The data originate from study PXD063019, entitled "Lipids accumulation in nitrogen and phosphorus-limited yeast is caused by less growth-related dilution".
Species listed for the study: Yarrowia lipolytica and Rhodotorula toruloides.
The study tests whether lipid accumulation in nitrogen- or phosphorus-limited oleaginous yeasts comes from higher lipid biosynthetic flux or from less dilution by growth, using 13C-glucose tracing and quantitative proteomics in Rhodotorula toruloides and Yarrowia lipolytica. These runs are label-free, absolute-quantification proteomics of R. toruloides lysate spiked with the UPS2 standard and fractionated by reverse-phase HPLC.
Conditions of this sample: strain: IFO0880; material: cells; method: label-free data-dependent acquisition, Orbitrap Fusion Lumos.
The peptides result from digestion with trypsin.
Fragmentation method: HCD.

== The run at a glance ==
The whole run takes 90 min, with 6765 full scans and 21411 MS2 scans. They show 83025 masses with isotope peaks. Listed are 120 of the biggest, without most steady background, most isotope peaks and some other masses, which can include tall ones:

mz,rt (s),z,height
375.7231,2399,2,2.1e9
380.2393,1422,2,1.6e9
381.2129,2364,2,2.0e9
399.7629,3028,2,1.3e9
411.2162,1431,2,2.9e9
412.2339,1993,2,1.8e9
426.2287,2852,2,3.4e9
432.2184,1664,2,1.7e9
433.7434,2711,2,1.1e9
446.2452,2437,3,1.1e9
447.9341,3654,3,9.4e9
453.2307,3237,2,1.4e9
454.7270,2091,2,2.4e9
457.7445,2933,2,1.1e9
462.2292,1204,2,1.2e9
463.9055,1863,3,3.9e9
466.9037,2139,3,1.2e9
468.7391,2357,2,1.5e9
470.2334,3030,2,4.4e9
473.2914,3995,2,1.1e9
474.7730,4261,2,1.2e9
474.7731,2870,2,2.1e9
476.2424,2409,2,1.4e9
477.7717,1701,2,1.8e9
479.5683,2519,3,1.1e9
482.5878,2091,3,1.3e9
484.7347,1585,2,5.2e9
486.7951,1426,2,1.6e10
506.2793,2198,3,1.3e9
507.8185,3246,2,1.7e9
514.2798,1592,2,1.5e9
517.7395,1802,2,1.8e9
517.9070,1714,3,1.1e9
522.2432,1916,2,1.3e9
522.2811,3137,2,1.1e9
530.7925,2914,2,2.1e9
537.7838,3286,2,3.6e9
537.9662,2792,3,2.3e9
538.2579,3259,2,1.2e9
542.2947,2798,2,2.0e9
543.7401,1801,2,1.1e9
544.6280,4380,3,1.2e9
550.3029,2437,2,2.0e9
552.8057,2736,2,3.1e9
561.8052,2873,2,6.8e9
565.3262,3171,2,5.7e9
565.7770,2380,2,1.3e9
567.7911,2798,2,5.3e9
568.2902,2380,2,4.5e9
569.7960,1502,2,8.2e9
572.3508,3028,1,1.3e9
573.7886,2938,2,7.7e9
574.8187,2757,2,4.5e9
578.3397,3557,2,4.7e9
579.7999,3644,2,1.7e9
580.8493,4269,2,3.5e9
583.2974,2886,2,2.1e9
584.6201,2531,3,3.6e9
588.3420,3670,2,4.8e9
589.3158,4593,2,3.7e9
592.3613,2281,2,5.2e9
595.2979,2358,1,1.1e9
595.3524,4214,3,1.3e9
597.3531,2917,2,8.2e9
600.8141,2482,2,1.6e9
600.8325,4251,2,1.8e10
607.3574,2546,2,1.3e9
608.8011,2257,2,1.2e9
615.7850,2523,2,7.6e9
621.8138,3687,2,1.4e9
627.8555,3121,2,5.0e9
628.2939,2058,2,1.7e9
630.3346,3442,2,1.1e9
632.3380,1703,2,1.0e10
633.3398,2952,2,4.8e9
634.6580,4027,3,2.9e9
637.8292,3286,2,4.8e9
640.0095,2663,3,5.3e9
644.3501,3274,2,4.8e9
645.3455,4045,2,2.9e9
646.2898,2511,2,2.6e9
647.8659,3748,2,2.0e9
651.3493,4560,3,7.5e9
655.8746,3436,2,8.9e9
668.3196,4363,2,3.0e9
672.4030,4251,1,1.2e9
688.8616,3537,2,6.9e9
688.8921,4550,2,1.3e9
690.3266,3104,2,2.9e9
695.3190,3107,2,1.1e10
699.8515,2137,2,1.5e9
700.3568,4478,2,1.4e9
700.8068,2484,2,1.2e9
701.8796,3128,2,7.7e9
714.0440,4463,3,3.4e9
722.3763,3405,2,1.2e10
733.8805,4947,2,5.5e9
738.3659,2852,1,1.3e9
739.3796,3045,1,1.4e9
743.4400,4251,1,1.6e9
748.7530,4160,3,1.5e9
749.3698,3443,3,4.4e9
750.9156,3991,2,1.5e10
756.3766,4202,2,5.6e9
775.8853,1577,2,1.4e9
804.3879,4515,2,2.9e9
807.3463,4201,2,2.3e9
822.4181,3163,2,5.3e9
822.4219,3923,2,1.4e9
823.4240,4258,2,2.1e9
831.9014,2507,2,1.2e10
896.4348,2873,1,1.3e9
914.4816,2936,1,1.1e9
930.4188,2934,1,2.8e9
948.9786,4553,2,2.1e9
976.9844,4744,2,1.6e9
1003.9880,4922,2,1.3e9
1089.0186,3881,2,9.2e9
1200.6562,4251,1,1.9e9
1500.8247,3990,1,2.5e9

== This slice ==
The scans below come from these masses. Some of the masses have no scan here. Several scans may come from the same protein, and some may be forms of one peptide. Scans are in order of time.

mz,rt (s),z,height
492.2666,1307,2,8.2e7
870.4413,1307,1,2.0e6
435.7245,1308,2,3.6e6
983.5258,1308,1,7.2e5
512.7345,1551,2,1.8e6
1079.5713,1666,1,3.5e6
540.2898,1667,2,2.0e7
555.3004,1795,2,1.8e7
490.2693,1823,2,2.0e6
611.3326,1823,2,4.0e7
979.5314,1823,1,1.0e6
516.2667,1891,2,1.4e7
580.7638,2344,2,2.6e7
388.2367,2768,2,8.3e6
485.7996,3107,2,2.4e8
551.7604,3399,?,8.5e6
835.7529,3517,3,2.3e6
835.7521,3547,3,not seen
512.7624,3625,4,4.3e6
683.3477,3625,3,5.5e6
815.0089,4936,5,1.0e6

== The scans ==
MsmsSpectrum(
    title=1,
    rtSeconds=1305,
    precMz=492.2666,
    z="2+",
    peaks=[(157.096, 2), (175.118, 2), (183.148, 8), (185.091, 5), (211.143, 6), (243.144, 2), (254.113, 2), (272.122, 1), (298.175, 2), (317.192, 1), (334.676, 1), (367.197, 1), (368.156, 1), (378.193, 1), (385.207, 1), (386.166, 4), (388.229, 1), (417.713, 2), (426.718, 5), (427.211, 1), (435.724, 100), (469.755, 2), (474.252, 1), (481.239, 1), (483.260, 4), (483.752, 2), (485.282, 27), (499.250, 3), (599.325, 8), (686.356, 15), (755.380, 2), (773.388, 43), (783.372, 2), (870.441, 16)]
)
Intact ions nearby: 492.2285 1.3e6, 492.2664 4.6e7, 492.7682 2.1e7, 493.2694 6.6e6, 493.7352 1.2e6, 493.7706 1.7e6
ID: LPSSNPAAAR (0.99)
Source protein: FGENESH: predicted gene_8.231 protein (FGENESH: predicted gene_8.231, A0A0K3CJ44)
What each peak is: 175.12: y1; 317.19: y3; 388.23: y4; 485.28: y5; 243.14: y5++; 599.33: y6; 686.36: y7; 773.39: y8; 870.44: y9; 435.72: y9++; 211.14: b2; 298.18: b3; 385.21: b4; 499.25: b5; 334.68: y7-H2O++; 755.38: y8-H2O; 378.19: y8-H2O++; 426.72: y9-H2O++; 427.21: y9-NH3++; 367.20: b4-H2O; 481.24: b5-H2O; 183.15: a2; 483.26: p-H2O++; 483.75: p-NH3++; 157.10: internal PS-CO; 185.09: internal PS; 254.11: internal PSS-H2O; 272.12: internal PSS; 386.17: internal PSSN

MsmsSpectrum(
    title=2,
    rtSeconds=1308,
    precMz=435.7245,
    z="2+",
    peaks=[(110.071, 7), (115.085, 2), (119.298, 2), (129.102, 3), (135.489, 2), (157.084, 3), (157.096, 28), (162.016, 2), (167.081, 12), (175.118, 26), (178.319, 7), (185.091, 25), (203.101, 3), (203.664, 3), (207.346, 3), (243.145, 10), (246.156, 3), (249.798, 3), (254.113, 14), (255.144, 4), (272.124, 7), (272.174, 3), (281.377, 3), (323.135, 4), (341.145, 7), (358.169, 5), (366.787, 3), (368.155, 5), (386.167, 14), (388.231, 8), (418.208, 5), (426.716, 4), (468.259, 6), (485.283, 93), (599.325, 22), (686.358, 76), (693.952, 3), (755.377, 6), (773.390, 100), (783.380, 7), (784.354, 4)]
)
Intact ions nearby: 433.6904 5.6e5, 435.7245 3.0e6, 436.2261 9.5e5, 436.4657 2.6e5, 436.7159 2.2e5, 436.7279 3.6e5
Relative to scan 1, this peptide measures about 113.08 Da lighter. The two peak together, so the shorter may have broken off the longer in the ion source. Recurring here: scan 1's y1, y4, y5, y5++, y6, y7 and y8. Moved by the same mass: scan 1's b3 to 185.09 (b2 here), b4 to 272.12 (b3 here), b5 to 386.17 (b4 here).
ID: PSSNPAAAR (0.99)
Source protein: FGENESH: predicted gene_8.231 protein (FGENESH: predicted gene_8.231, A0A0K3CJ44)
What each peak is: 175.12: y1; 246.16: y2; 388.23: y4; 485.28: y5; 243.15: y5++; 599.33: y6; 686.36: y7; 773.39: y8; 185.09: b2; 272.12: b3; 386.17: b4; 468.26: y5-NH3; 755.38: y8-H2O; 167.08: b2-H2O; 254.11: b3-H2O; 368.16: b4-H2O; 157.10: a2; 358.17: a4; 426.72: p-H2O++

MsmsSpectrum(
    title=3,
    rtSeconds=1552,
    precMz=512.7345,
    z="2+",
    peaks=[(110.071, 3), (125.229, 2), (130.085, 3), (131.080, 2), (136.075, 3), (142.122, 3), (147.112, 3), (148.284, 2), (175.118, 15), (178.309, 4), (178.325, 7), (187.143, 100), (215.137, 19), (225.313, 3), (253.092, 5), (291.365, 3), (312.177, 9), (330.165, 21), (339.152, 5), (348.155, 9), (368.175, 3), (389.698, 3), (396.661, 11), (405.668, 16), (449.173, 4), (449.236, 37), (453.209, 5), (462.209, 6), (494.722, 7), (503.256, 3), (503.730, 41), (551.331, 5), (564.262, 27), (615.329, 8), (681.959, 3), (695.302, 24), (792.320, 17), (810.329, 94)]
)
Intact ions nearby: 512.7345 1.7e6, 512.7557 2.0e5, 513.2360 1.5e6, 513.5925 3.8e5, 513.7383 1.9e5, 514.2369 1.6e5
ID: TIDMDHHR (0.99)
Source protein: Eukaryotic translation initiation factor 3 subunit F (RHTO0S_02e01442g, A0A061AGY6)
What each peak is: 175.12: y1; 312.18: y2; 449.24: y3; 564.26: y4; 695.30: y5; 348.16: y5++; 810.33: y6; 405.67: y6++; 462.21: y7++; 215.14: b2; 330.17: b3; 339.15: y5-H2O++; 792.32: y6-H2O; 396.66: y6-H2O++; 453.21: y7-H2O++; 187.14: a2; 503.73: p-H2O++; 253.09: internal DH; 110.07: immonium H

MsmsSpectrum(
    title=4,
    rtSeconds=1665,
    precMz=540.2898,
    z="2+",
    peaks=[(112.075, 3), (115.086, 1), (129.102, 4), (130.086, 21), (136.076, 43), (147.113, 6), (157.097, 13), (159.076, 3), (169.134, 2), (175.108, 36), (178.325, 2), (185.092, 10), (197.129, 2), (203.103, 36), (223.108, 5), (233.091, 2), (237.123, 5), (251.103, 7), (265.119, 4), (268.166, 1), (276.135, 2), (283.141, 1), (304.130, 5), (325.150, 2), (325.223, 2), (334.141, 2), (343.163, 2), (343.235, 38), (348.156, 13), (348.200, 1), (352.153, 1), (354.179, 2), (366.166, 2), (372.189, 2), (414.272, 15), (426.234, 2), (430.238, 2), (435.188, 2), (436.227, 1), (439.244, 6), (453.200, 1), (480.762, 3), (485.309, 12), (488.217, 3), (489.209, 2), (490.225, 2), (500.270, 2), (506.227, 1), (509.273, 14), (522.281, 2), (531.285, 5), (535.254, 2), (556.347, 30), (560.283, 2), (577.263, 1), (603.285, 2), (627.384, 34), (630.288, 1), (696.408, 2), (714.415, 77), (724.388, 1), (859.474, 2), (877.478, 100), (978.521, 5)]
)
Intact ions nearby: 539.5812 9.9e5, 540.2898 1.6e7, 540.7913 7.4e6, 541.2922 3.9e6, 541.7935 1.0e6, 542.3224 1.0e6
ID: TTYSAAAAPVK (0.99)
Source protein: Transcription factor BYE1 (AAT19DRAFT_10298, A0A2T0A0A4)
What each peak is: 147.11: y1; 343.24: y3; 414.27: y4; 485.31: y5; 556.35: y6; 627.38: y7; 714.42: y8; 877.48: y9; 439.24: y9++; 978.52: y10; 203.10: b2; 366.17: b3; 453.20: b4; 129.10: y1-H2O; 130.09: y1-NH3; 325.22: y3-H2O; 696.41: y8-H2O; 859.47: y9-H2O; 430.24: y9-H2O++; 480.76: y10-H2O++; 185.09: b2-H2O; 348.16: b3-H2O; 435.19: b4-H2O; 506.23: b5-H2O; 577.26: b6-H2O; 175.11: a2; 531.29: p-H2O++; 159.08: internal SA; 169.13: internal PV-CO; 197.13: internal PV; 223.11: internal YS-CO; 233.09: internal YS-H2O; 237.12: internal TY-CO; 251.10: internal YS; 265.12: internal TY; 268.17: internal APV; 334.14: internal TYS-H2O; 352.15: internal TYS; 136.08: immonium Y

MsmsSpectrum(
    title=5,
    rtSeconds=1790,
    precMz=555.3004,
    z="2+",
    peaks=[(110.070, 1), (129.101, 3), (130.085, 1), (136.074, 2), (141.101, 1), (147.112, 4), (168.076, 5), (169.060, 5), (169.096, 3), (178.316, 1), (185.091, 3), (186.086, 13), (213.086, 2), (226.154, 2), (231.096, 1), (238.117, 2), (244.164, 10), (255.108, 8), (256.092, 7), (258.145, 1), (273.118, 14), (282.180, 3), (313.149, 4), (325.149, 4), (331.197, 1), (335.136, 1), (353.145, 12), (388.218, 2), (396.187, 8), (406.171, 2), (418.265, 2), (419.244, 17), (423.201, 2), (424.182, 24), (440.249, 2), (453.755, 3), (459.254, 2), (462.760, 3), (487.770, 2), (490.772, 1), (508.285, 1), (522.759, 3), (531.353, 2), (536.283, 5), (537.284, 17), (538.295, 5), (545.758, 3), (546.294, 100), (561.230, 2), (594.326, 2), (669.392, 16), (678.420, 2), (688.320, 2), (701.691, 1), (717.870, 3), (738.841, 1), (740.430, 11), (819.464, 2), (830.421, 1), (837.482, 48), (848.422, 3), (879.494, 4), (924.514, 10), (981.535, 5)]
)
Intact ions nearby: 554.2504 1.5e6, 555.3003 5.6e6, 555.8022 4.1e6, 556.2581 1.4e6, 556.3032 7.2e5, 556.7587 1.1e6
ID: QGSPALPAGSPK (0.99)
Source protein: Transcription factor BYE1 (AAT19DRAFT_10298, A0A2T0A0A4)
What each peak is: 147.11: y1; 244.16: y2; 331.20: y3; 388.22: y4; 459.25: y5; 669.39: y7; 740.43: y8; 837.48: y9; 419.24: y9++; 924.51: y10; 462.76: y10++; 981.54: y11; 186.09: b2; 273.12: b3; 129.10: y1-H2O; 130.09: y1-NH3; 226.15: y2-H2O; 538.30: y6-H2O; 819.46: y9-H2O; 453.76: y10-H2O++; 168.08: b2-H2O; 169.06: b2-NH3; 255.11: b3-H2O; 256.09: b3-NH3; 353.15: b4-NH3; 423.20: b5-H2O; 424.18: b5-NH3; 536.28: b6-H2O; 848.42: b10-H2O; 546.29: p-H2O++; 141.10: internal PA-CO; 169.10: internal PA; 185.09: internal SP; 282.18: internal PAL; 313.15: internal GSPA

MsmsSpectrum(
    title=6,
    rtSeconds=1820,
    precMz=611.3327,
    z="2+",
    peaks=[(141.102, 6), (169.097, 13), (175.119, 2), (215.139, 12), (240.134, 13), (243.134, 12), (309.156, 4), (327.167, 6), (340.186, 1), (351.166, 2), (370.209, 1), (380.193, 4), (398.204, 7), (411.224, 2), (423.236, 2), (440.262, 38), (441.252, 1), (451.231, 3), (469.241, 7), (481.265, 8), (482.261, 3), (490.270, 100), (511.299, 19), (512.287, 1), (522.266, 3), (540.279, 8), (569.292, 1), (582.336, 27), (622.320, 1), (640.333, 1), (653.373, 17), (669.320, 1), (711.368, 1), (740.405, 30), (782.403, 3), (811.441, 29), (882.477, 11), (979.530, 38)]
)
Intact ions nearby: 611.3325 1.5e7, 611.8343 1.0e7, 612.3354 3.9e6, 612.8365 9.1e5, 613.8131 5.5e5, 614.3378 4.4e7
ID: LEPAASAAAPPAR (0.99)
Source protein: FGENESH: predicted gene_8.231 protein (FGENESH: predicted gene_8.231, A0A0K3CJ44)
What each peak is: 175.12: y1; 440.26: y4; 511.30: y5; 582.34: y6; 653.37: y7; 740.41: y8; 811.44: y9; 882.48: y10; 979.53: y11; 490.27: y11++; 243.13: b2; 340.19: b3; 411.22: b4; 482.26: b5; 569.29: b6; 640.33: b7; 711.37: b8; 782.40: b9; 423.24: y4-NH3; 481.27: y11-H2O++; 622.32: b7-H2O; 215.14: a2; 141.10: internal PA-CO; 169.10: internal PA; 240.13: internal PAA; 327.17: internal PAAS; 398.20: internal PAASA; 469.24: internal PAASAA

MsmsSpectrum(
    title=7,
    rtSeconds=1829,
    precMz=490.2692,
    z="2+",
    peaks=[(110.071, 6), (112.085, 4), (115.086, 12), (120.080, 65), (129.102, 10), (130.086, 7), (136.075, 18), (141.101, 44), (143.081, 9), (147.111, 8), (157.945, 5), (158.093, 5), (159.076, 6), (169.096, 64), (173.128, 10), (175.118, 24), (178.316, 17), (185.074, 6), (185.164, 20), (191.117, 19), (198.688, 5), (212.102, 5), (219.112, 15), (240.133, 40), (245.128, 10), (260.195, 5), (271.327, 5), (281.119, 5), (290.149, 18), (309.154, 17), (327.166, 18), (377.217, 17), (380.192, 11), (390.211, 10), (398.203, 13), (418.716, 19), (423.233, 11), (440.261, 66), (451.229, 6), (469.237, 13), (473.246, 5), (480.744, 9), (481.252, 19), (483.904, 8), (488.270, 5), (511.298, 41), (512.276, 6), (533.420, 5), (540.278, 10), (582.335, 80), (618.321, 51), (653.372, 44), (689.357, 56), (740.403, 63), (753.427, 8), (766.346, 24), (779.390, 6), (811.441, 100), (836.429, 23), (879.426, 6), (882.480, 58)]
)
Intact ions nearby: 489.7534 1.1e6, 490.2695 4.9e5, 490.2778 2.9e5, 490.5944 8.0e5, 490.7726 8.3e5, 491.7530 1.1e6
Compared with scan 6, this peptide measures about 242.13 Da lighter. The two peak together, so the shorter may have broken off the longer in the ion source. Shared peaks include scan 6's y1, y4, y5, y6, y7, y8, y9 and y10. Shifted by that mass: that scan's b4 to 169.10 (b2 here), b5 to 240.13 (b3 here), b6 to 327.17 (b4 here), b7 to 398.20 (b5 here), b8 to 469.24 (b6 here).
ID: PAASAAAPPAR (0.99)
Source protein: FGENESH: predicted gene_8.231 protein (FGENESH: predicted gene_8.231, A0A0K3CJ44)
What each peak is: 175.12: y1; 440.26: y4; 511.30: y5; 582.34: y6; 653.37: y7; 740.40: y8; 811.44: y9; 882.48: y10; 169.10: b2; 240.13: b3; 327.17: b4; 398.20: b5; 469.24: b6; 540.28: b7; 158.09: y1-NH3; 423.23: y4-NH3; 309.15: b4-H2O; 380.19: b5-H2O; 451.23: b6-H2O; 141.10: a2; 115.09: internal AA-CO; 143.08: internal AA; 159.08: internal AS

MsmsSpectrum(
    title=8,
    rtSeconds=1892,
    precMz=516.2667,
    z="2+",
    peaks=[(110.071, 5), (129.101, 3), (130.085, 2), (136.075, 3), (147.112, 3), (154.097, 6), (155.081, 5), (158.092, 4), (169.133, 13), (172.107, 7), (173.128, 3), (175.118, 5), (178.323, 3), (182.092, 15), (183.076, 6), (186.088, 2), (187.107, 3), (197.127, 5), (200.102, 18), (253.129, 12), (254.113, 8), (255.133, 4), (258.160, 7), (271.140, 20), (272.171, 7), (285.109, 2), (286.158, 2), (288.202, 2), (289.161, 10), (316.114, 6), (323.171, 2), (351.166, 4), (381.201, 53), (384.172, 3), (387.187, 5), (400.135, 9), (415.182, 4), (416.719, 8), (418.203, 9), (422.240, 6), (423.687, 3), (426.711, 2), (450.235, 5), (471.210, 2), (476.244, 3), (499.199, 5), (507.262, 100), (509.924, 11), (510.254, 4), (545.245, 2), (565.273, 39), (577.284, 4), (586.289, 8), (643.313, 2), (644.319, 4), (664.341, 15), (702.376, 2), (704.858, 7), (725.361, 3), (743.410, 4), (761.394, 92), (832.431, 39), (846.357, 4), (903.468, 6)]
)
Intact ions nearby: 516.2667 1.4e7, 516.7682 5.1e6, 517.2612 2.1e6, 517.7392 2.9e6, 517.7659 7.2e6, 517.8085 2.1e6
ID: QAAPVFENR (0.99)
Source protein: FGENESH: predicted gene_8.231 protein (FGENESH: predicted gene_8.231, A0A0K3CJ44)
What each peak is: 175.12: y1; 289.16: y2; 418.20: y3; 565.27: y4; 664.34: y5; 761.39: y6; 381.20: y6++; 832.43: y7; 416.72: y7++; 903.47: y8; 200.10: b2; 271.14: b3; 158.09: y1-NH3; 182.09: b2-H2O; 183.08: b2-NH3; 253.13: b3-H2O; 254.11: b3-NH3; 351.17: b4-NH3; 450.24: b5-NH3; 725.36: b7-H2O; 172.11: a2; 507.26: p-H2O++; 169.13: internal PV-CO; 197.13: internal PV

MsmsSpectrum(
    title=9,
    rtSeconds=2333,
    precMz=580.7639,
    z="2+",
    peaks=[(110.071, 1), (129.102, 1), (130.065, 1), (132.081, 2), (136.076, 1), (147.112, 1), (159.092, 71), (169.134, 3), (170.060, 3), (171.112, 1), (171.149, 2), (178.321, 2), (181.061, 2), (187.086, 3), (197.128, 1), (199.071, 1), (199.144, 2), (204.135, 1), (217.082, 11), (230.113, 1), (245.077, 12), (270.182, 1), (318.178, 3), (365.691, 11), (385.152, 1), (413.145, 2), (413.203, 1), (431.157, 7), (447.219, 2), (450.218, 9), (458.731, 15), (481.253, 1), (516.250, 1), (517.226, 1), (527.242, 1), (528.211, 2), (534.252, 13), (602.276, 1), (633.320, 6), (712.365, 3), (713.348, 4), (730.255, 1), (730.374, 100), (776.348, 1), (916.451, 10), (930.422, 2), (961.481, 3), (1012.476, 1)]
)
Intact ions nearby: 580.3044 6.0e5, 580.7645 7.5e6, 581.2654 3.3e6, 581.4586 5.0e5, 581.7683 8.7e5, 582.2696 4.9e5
ID: DEWPVSENGK (0.99)
Source protein: DNA-directed RNA polymerase II subunit RPB3 (FGENESH: predicted gene_8.433, A0A0K3CJ91)
What each peak is: 147.11: y1; 204.14: y2; 318.18: y3; 447.22: y4; 534.25: y5; 633.32: y6; 730.37: y7; 365.69: y7++; 916.45: y8; 458.73: y8++; 245.08: b2; 431.16: b3; 528.21: b4; 129.10: y1-H2O; 517.23: y5-NH3; 712.37: y7-H2O; 713.35: y7-NH3; 450.22: y8-NH3++; 413.15: b3-H2O; 217.08: a2; 169.13: internal PV-CO; 197.13: internal PV; 413.20: internal PVSE; 159.09: immonium W

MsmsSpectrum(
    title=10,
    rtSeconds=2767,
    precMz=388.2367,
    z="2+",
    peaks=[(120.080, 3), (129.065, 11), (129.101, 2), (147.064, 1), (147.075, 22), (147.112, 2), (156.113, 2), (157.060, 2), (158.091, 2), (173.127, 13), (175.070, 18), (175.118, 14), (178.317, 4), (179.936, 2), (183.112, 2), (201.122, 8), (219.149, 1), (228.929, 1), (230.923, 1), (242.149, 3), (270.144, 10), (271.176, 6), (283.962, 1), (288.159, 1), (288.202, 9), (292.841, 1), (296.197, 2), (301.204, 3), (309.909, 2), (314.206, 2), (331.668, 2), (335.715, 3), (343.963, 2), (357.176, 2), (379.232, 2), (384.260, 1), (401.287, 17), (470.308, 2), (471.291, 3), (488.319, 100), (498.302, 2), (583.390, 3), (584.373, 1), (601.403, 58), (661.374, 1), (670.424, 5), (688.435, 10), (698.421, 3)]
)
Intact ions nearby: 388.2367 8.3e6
ID: SSLSLLR (0.45) / SSLSLIR (0.45) / SSLSILR (0.10)
The I/L forms fit the peaks equally well.
Source protein: a variant or close relative of FGENESH: predicted gene_8.231 protein (FGENESH: predicted gene_8.231, A0A0K3CJ44)
What each peak is, taking the likeliest candidate: 175.12: y1; 288.20: y2; 401.29: y3; 488.32: y4; 601.40: y5; 301.20: y5++; 688.44: y6; 175.07: b2; 288.16: b3; 158.09: y1-NH3; 271.18: y2-NH3; 384.26: y3-NH3; 470.31: y4-H2O; 471.29: y4-NH3; 583.39: y5-H2O; 584.37: y5-NH3; 670.42: y6-H2O; 335.72: y6-H2O++; 157.06: b2-H2O; 270.14: b3-H2O; 357.18: b4-H2O; 147.08: a2; 379.23: p-H2O++; 173.13: internal SL-CO; 183.11: internal SL-H2O; 201.12: internal SL; 296.20: internal LSL-H2O; 314.21: internal LSL

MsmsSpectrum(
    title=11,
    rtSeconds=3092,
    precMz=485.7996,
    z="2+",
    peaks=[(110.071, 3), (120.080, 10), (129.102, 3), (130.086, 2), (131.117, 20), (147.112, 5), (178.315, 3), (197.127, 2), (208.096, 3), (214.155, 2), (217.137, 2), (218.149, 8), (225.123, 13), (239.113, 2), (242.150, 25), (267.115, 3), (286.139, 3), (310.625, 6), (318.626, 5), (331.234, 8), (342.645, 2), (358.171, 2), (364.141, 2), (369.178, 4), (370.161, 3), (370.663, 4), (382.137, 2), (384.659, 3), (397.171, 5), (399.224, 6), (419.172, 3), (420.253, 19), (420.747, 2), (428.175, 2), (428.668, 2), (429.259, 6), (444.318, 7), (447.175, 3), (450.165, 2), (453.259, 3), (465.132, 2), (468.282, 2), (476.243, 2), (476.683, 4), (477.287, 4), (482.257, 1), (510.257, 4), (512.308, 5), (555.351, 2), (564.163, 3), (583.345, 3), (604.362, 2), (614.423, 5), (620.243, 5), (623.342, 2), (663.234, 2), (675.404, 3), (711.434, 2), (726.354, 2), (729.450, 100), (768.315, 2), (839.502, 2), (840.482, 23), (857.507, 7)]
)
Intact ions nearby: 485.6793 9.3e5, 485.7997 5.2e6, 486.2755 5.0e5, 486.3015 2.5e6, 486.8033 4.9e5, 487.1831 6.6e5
ID: LQDGILLAK (0.99)
Source protein: DNA-directed RNA polymerase II subunit RPB3 (FGENESH: predicted gene_8.433, A0A0K3CJ91)
What each peak is: 147.11: y1; 218.15: y2; 331.23: y3; 444.32: y4; 614.42: y6; 729.45: y7; 857.51: y8; 429.26: y8++; 242.15: b2; 129.10: y1-H2O; 130.09: y1-NH3; 711.43: y7-H2O; 839.50: y8-H2O; 840.48: y8-NH3; 420.25: y8-H2O++; 420.75: y8-NH3++; 225.12: b2-NH3; 397.17: b4-NH3; 510.26: b5-NH3; 623.34: b6-NH3; 214.16: a2; 477.29: p-NH3++; 286.14: internal DGI; 399.22: internal DGIL

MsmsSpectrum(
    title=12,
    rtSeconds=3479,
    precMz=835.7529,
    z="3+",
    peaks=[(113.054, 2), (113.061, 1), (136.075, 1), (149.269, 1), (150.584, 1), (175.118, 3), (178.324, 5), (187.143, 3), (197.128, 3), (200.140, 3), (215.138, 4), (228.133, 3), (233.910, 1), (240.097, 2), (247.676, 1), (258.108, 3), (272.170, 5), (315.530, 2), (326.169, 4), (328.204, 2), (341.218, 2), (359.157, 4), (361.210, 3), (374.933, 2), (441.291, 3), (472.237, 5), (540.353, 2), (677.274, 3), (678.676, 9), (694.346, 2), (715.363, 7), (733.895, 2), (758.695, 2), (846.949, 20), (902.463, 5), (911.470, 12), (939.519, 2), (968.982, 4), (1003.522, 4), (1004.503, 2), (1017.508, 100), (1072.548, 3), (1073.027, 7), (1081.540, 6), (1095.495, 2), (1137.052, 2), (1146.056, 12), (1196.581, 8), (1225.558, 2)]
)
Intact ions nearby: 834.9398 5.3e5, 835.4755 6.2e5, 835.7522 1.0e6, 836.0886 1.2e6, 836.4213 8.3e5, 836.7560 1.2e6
ID: ITEQPDEPEELREPGPSELALR (0.90)
Source protein: FGENESH: predicted gene_8.231 protein (FGENESH: predicted gene_8.231, A0A0K3CJ44)
What each peak is: 175.12: y1; 939.52: y9; 733.90: y13++; 846.95: y15++; 911.47: y16++; 968.98: y17++; 1017.51: y18++; 1081.54: y19++; 1146.06: y20++; 1196.58: y21++; 215.14: b2; 472.24: b4; 902.46: y16-H2O++; 1072.55: y19-H2O++; 1073.03: y19-NH3++; 1137.05: y20-H2O++; 197.13: b2-H2O; 326.17: b3-H2O; 187.14: a2; 240.10: internal EQ-H2O; 258.11: internal EQ; 359.16: internal TEQ

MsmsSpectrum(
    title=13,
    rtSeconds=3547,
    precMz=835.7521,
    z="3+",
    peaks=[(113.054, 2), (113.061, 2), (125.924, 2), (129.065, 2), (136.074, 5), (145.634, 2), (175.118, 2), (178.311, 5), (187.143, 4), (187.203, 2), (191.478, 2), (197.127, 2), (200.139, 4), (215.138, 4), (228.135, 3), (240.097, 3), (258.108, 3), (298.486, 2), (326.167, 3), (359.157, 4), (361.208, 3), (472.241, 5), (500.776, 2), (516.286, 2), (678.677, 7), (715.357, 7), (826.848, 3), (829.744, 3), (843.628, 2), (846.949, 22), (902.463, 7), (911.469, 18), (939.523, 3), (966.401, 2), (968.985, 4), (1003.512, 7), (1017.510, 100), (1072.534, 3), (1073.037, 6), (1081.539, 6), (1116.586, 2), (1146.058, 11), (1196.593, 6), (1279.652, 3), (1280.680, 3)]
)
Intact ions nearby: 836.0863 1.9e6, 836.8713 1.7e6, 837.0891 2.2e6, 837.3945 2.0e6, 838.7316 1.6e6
The same precursor as scan 12. The peaks in common include that scan's y9, y15++, y16++, y17++, y18++, y19++, y20++ and y21++.
ID: ITEQPDEPEELREPGPSELALR (0.90)
Source protein: FGENESH: predicted gene_8.231 protein (FGENESH: predicted gene_8.231, A0A0K3CJ44)
What each peak is: 175.12: y1; 939.52: y9; 846.95: y15++; 911.47: y16++; 968.99: y17++; 1017.51: y18++; 1081.54: y19++; 1146.06: y20++; 1196.59: y21++; 215.14: b2; 472.24: b4; 902.46: y16-H2O++; 1072.53: y19-H2O++; 1073.04: y19-NH3++; 197.13: b2-H2O; 326.17: b3-H2O; 187.14: a2; 829.74: p-H2O+++; 240.10: internal EQ-H2O; 258.11: internal EQ; 359.16: internal TEQ

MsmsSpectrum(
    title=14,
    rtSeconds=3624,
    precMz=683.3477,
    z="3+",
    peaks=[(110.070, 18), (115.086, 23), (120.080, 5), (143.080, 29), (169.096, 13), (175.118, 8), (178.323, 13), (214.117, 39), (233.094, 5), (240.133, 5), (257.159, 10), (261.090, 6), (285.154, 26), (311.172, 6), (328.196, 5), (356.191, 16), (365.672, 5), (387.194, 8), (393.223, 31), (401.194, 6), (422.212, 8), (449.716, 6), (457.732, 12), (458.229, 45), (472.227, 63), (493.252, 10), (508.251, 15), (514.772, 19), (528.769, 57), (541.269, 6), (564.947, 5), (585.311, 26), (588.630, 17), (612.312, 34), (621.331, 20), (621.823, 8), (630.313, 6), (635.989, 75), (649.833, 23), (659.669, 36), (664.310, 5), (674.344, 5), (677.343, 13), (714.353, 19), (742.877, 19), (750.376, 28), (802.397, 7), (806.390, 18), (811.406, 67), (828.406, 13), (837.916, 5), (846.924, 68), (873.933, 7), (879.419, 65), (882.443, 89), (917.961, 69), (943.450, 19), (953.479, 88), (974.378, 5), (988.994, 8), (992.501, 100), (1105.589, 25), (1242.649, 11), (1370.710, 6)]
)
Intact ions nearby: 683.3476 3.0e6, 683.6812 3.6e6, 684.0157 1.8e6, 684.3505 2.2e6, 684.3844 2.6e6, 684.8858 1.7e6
ID: AAAAAAHNQHLLEELDAFR (0.99)
Source protein: FGENESH: predicted gene_8.231 protein (FGENESH: predicted gene_8.231, A0A0K3CJ44)
What each peak is: 175.12: y1; 393.22: y3; 508.25: y4; 621.33: y5; 311.17: y5++; 750.38: y6; 879.42: y7; 992.50: y8; 1105.59: y9; 1242.65: y10; 621.82: y10++; 1370.71: y11; 742.88: y12++; 811.41: y13++; 846.92: y14++; 882.44: y15++; 917.96: y16++; 612.31: y16+++; 953.48: y17++; 635.99: y17+++; 988.99: y18++; 659.67: y18+++; 143.08: b2; 214.12: b3; 285.15: b4; 356.19: b5; 806.39: b9; 943.45: b10; 472.23: b10++; 528.77: b11++; 585.31: b12++; 649.83: b13++; 714.35: b14++; 828.41: b16++; 802.40: y13-H2O++; 837.92: y14-H2O++; 873.93: y15-NH3++; 115.09: a2; 257.16: a4; 328.20: a5; 677.34: p-H2O+++; 493.25: internal NQHL; 110.07: immonium H; 120.08: immonium F

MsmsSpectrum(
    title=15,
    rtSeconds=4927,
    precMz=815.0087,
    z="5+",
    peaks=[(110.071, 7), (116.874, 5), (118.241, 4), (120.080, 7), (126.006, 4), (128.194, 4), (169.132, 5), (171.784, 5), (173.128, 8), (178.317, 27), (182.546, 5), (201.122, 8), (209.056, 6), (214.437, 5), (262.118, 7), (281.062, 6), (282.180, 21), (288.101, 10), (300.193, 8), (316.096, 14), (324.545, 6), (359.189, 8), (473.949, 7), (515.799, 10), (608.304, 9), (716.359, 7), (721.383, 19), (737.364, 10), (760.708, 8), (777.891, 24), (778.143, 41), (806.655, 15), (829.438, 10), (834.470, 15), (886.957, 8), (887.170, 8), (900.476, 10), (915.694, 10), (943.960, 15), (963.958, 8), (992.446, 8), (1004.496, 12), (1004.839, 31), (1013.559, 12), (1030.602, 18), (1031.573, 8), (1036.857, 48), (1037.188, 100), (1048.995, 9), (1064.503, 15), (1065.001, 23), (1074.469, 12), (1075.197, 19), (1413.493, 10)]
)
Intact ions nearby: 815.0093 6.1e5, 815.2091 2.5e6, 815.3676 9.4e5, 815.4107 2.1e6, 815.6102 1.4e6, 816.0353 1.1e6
ID: ISVLDSSFNPPTAAHQALASHGSDGFEAHLLALSVGNPDK (0.60)
Source protein: FGENESH: predicted gene_8.231 protein (FGENESH: predicted gene_8.231, A0A0K3CJ44), if the peptide is right
What each peak is: 359.19: y3; 716.36: y7; 829.44: y8; 900.48: y9; 1013.56: y10; 1036.86: y31+++; 201.12: b2; 300.19: b3; 1004.50: b20++; 282.18: b3-H2O; 173.13: a2; 110.07: immonium H; 120.08: immonium F; 1037.19: y31+++ iso1

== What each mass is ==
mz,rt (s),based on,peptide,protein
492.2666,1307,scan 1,LPSSNPAAAR,FGENESH: predicted gene_8.231 protein (A0A0K3CJ44)
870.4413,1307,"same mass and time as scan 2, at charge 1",PSSNPAAAR,FGENESH: predicted gene_8.231 protein (A0A0K3CJ44)
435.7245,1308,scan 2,PSSNPAAAR,FGENESH: predicted gene_8.231 protein (A0A0K3CJ44)
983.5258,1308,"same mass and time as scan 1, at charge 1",LPSSNPAAAR,FGENESH: predicted gene_8.231 protein (A0A0K3CJ44)
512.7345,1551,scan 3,TIDMDHHR,Eukaryotic translation initiation factor 3 subunit F (A0A061AGY6)
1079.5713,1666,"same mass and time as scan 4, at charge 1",TTYSAAAAPVK,Transcription factor BYE1 (A0A2T0A0A4)
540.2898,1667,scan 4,TTYSAAAAPVK,Transcription factor BYE1 (A0A2T0A0A4)
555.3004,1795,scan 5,QGSPALPAGSPK,Transcription factor BYE1 (A0A2T0A0A4)
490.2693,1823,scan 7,PAASAAAPPAR,FGENESH: predicted gene_8.231 protein (A0A0K3CJ44)
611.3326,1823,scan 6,LEPAASAAAPPAR,FGENESH: predicted gene_8.231 protein (A0A0K3CJ44)
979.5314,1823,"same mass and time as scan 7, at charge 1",PAASAAAPPAR,FGENESH: predicted gene_8.231 protein (A0A0K3CJ44)
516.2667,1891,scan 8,QAAPVFENR,FGENESH: predicted gene_8.231 protein (A0A0K3CJ44)
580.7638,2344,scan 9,DEWPVSENGK,DNA-directed RNA polymerase II subunit RPB3 (A0A0K3CJ91)
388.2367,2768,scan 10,SSLSLLR (I or L uncertain),a variant or close relative of FGENESH: predicted gene_8.231 protein (A0A0K3CJ44)
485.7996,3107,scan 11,LQDGILLAK,DNA-directed RNA polymerase II subunit RPB3 (A0A0K3CJ91)
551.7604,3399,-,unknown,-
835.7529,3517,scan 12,ITEQPDEPEELREPGPSELALR,FGENESH: predicted gene_8.231 protein (A0A0K3CJ44)
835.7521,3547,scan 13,ITEQPDEPEELREPGPSELALR,FGENESH: predicted gene_8.231 protein (A0A0K3CJ44)
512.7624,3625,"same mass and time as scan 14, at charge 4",AAAAAAHNQHLLEELDAFR,FGENESH: predicted gene_8.231 protein (A0A0K3CJ44)
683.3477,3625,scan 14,AAAAAAHNQHLLEELDAFR,FGENESH: predicted gene_8.231 protein (A0A0K3CJ44)
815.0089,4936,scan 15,ISVLDSSFNPPTAAHQALASHGSDGFEAHLLALSVGNPDK (uncertain),"FGENESH: predicted gene_8.231 protein (A0A0K3CJ44), if the peptide is right"

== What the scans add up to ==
- Scans 1, 2, 6, 7, 8, 10, 12, 13 and 14: 8 peptides of FGENESH: predicted gene_8.231 protein (FGENESH: predicted gene_8.231, A0A0K3CJ44) or of its close relatives. Scan 15 may belong here too.
- Scans 4 and 5: 2 peptides of Transcription factor BYE1 (AAT19DRAFT_10298, A0A2T0A0A4). These scans cover residues 55-65 and 769-780 of its 1275 residues.
- Scans 9 and 11: 2 peptides of DNA-directed RNA polymerase II subunit RPB3 (FGENESH: predicted gene_8.433, A0A0K3CJ91). These scans cover residues 156-164 and 219-228 of its 410 residues.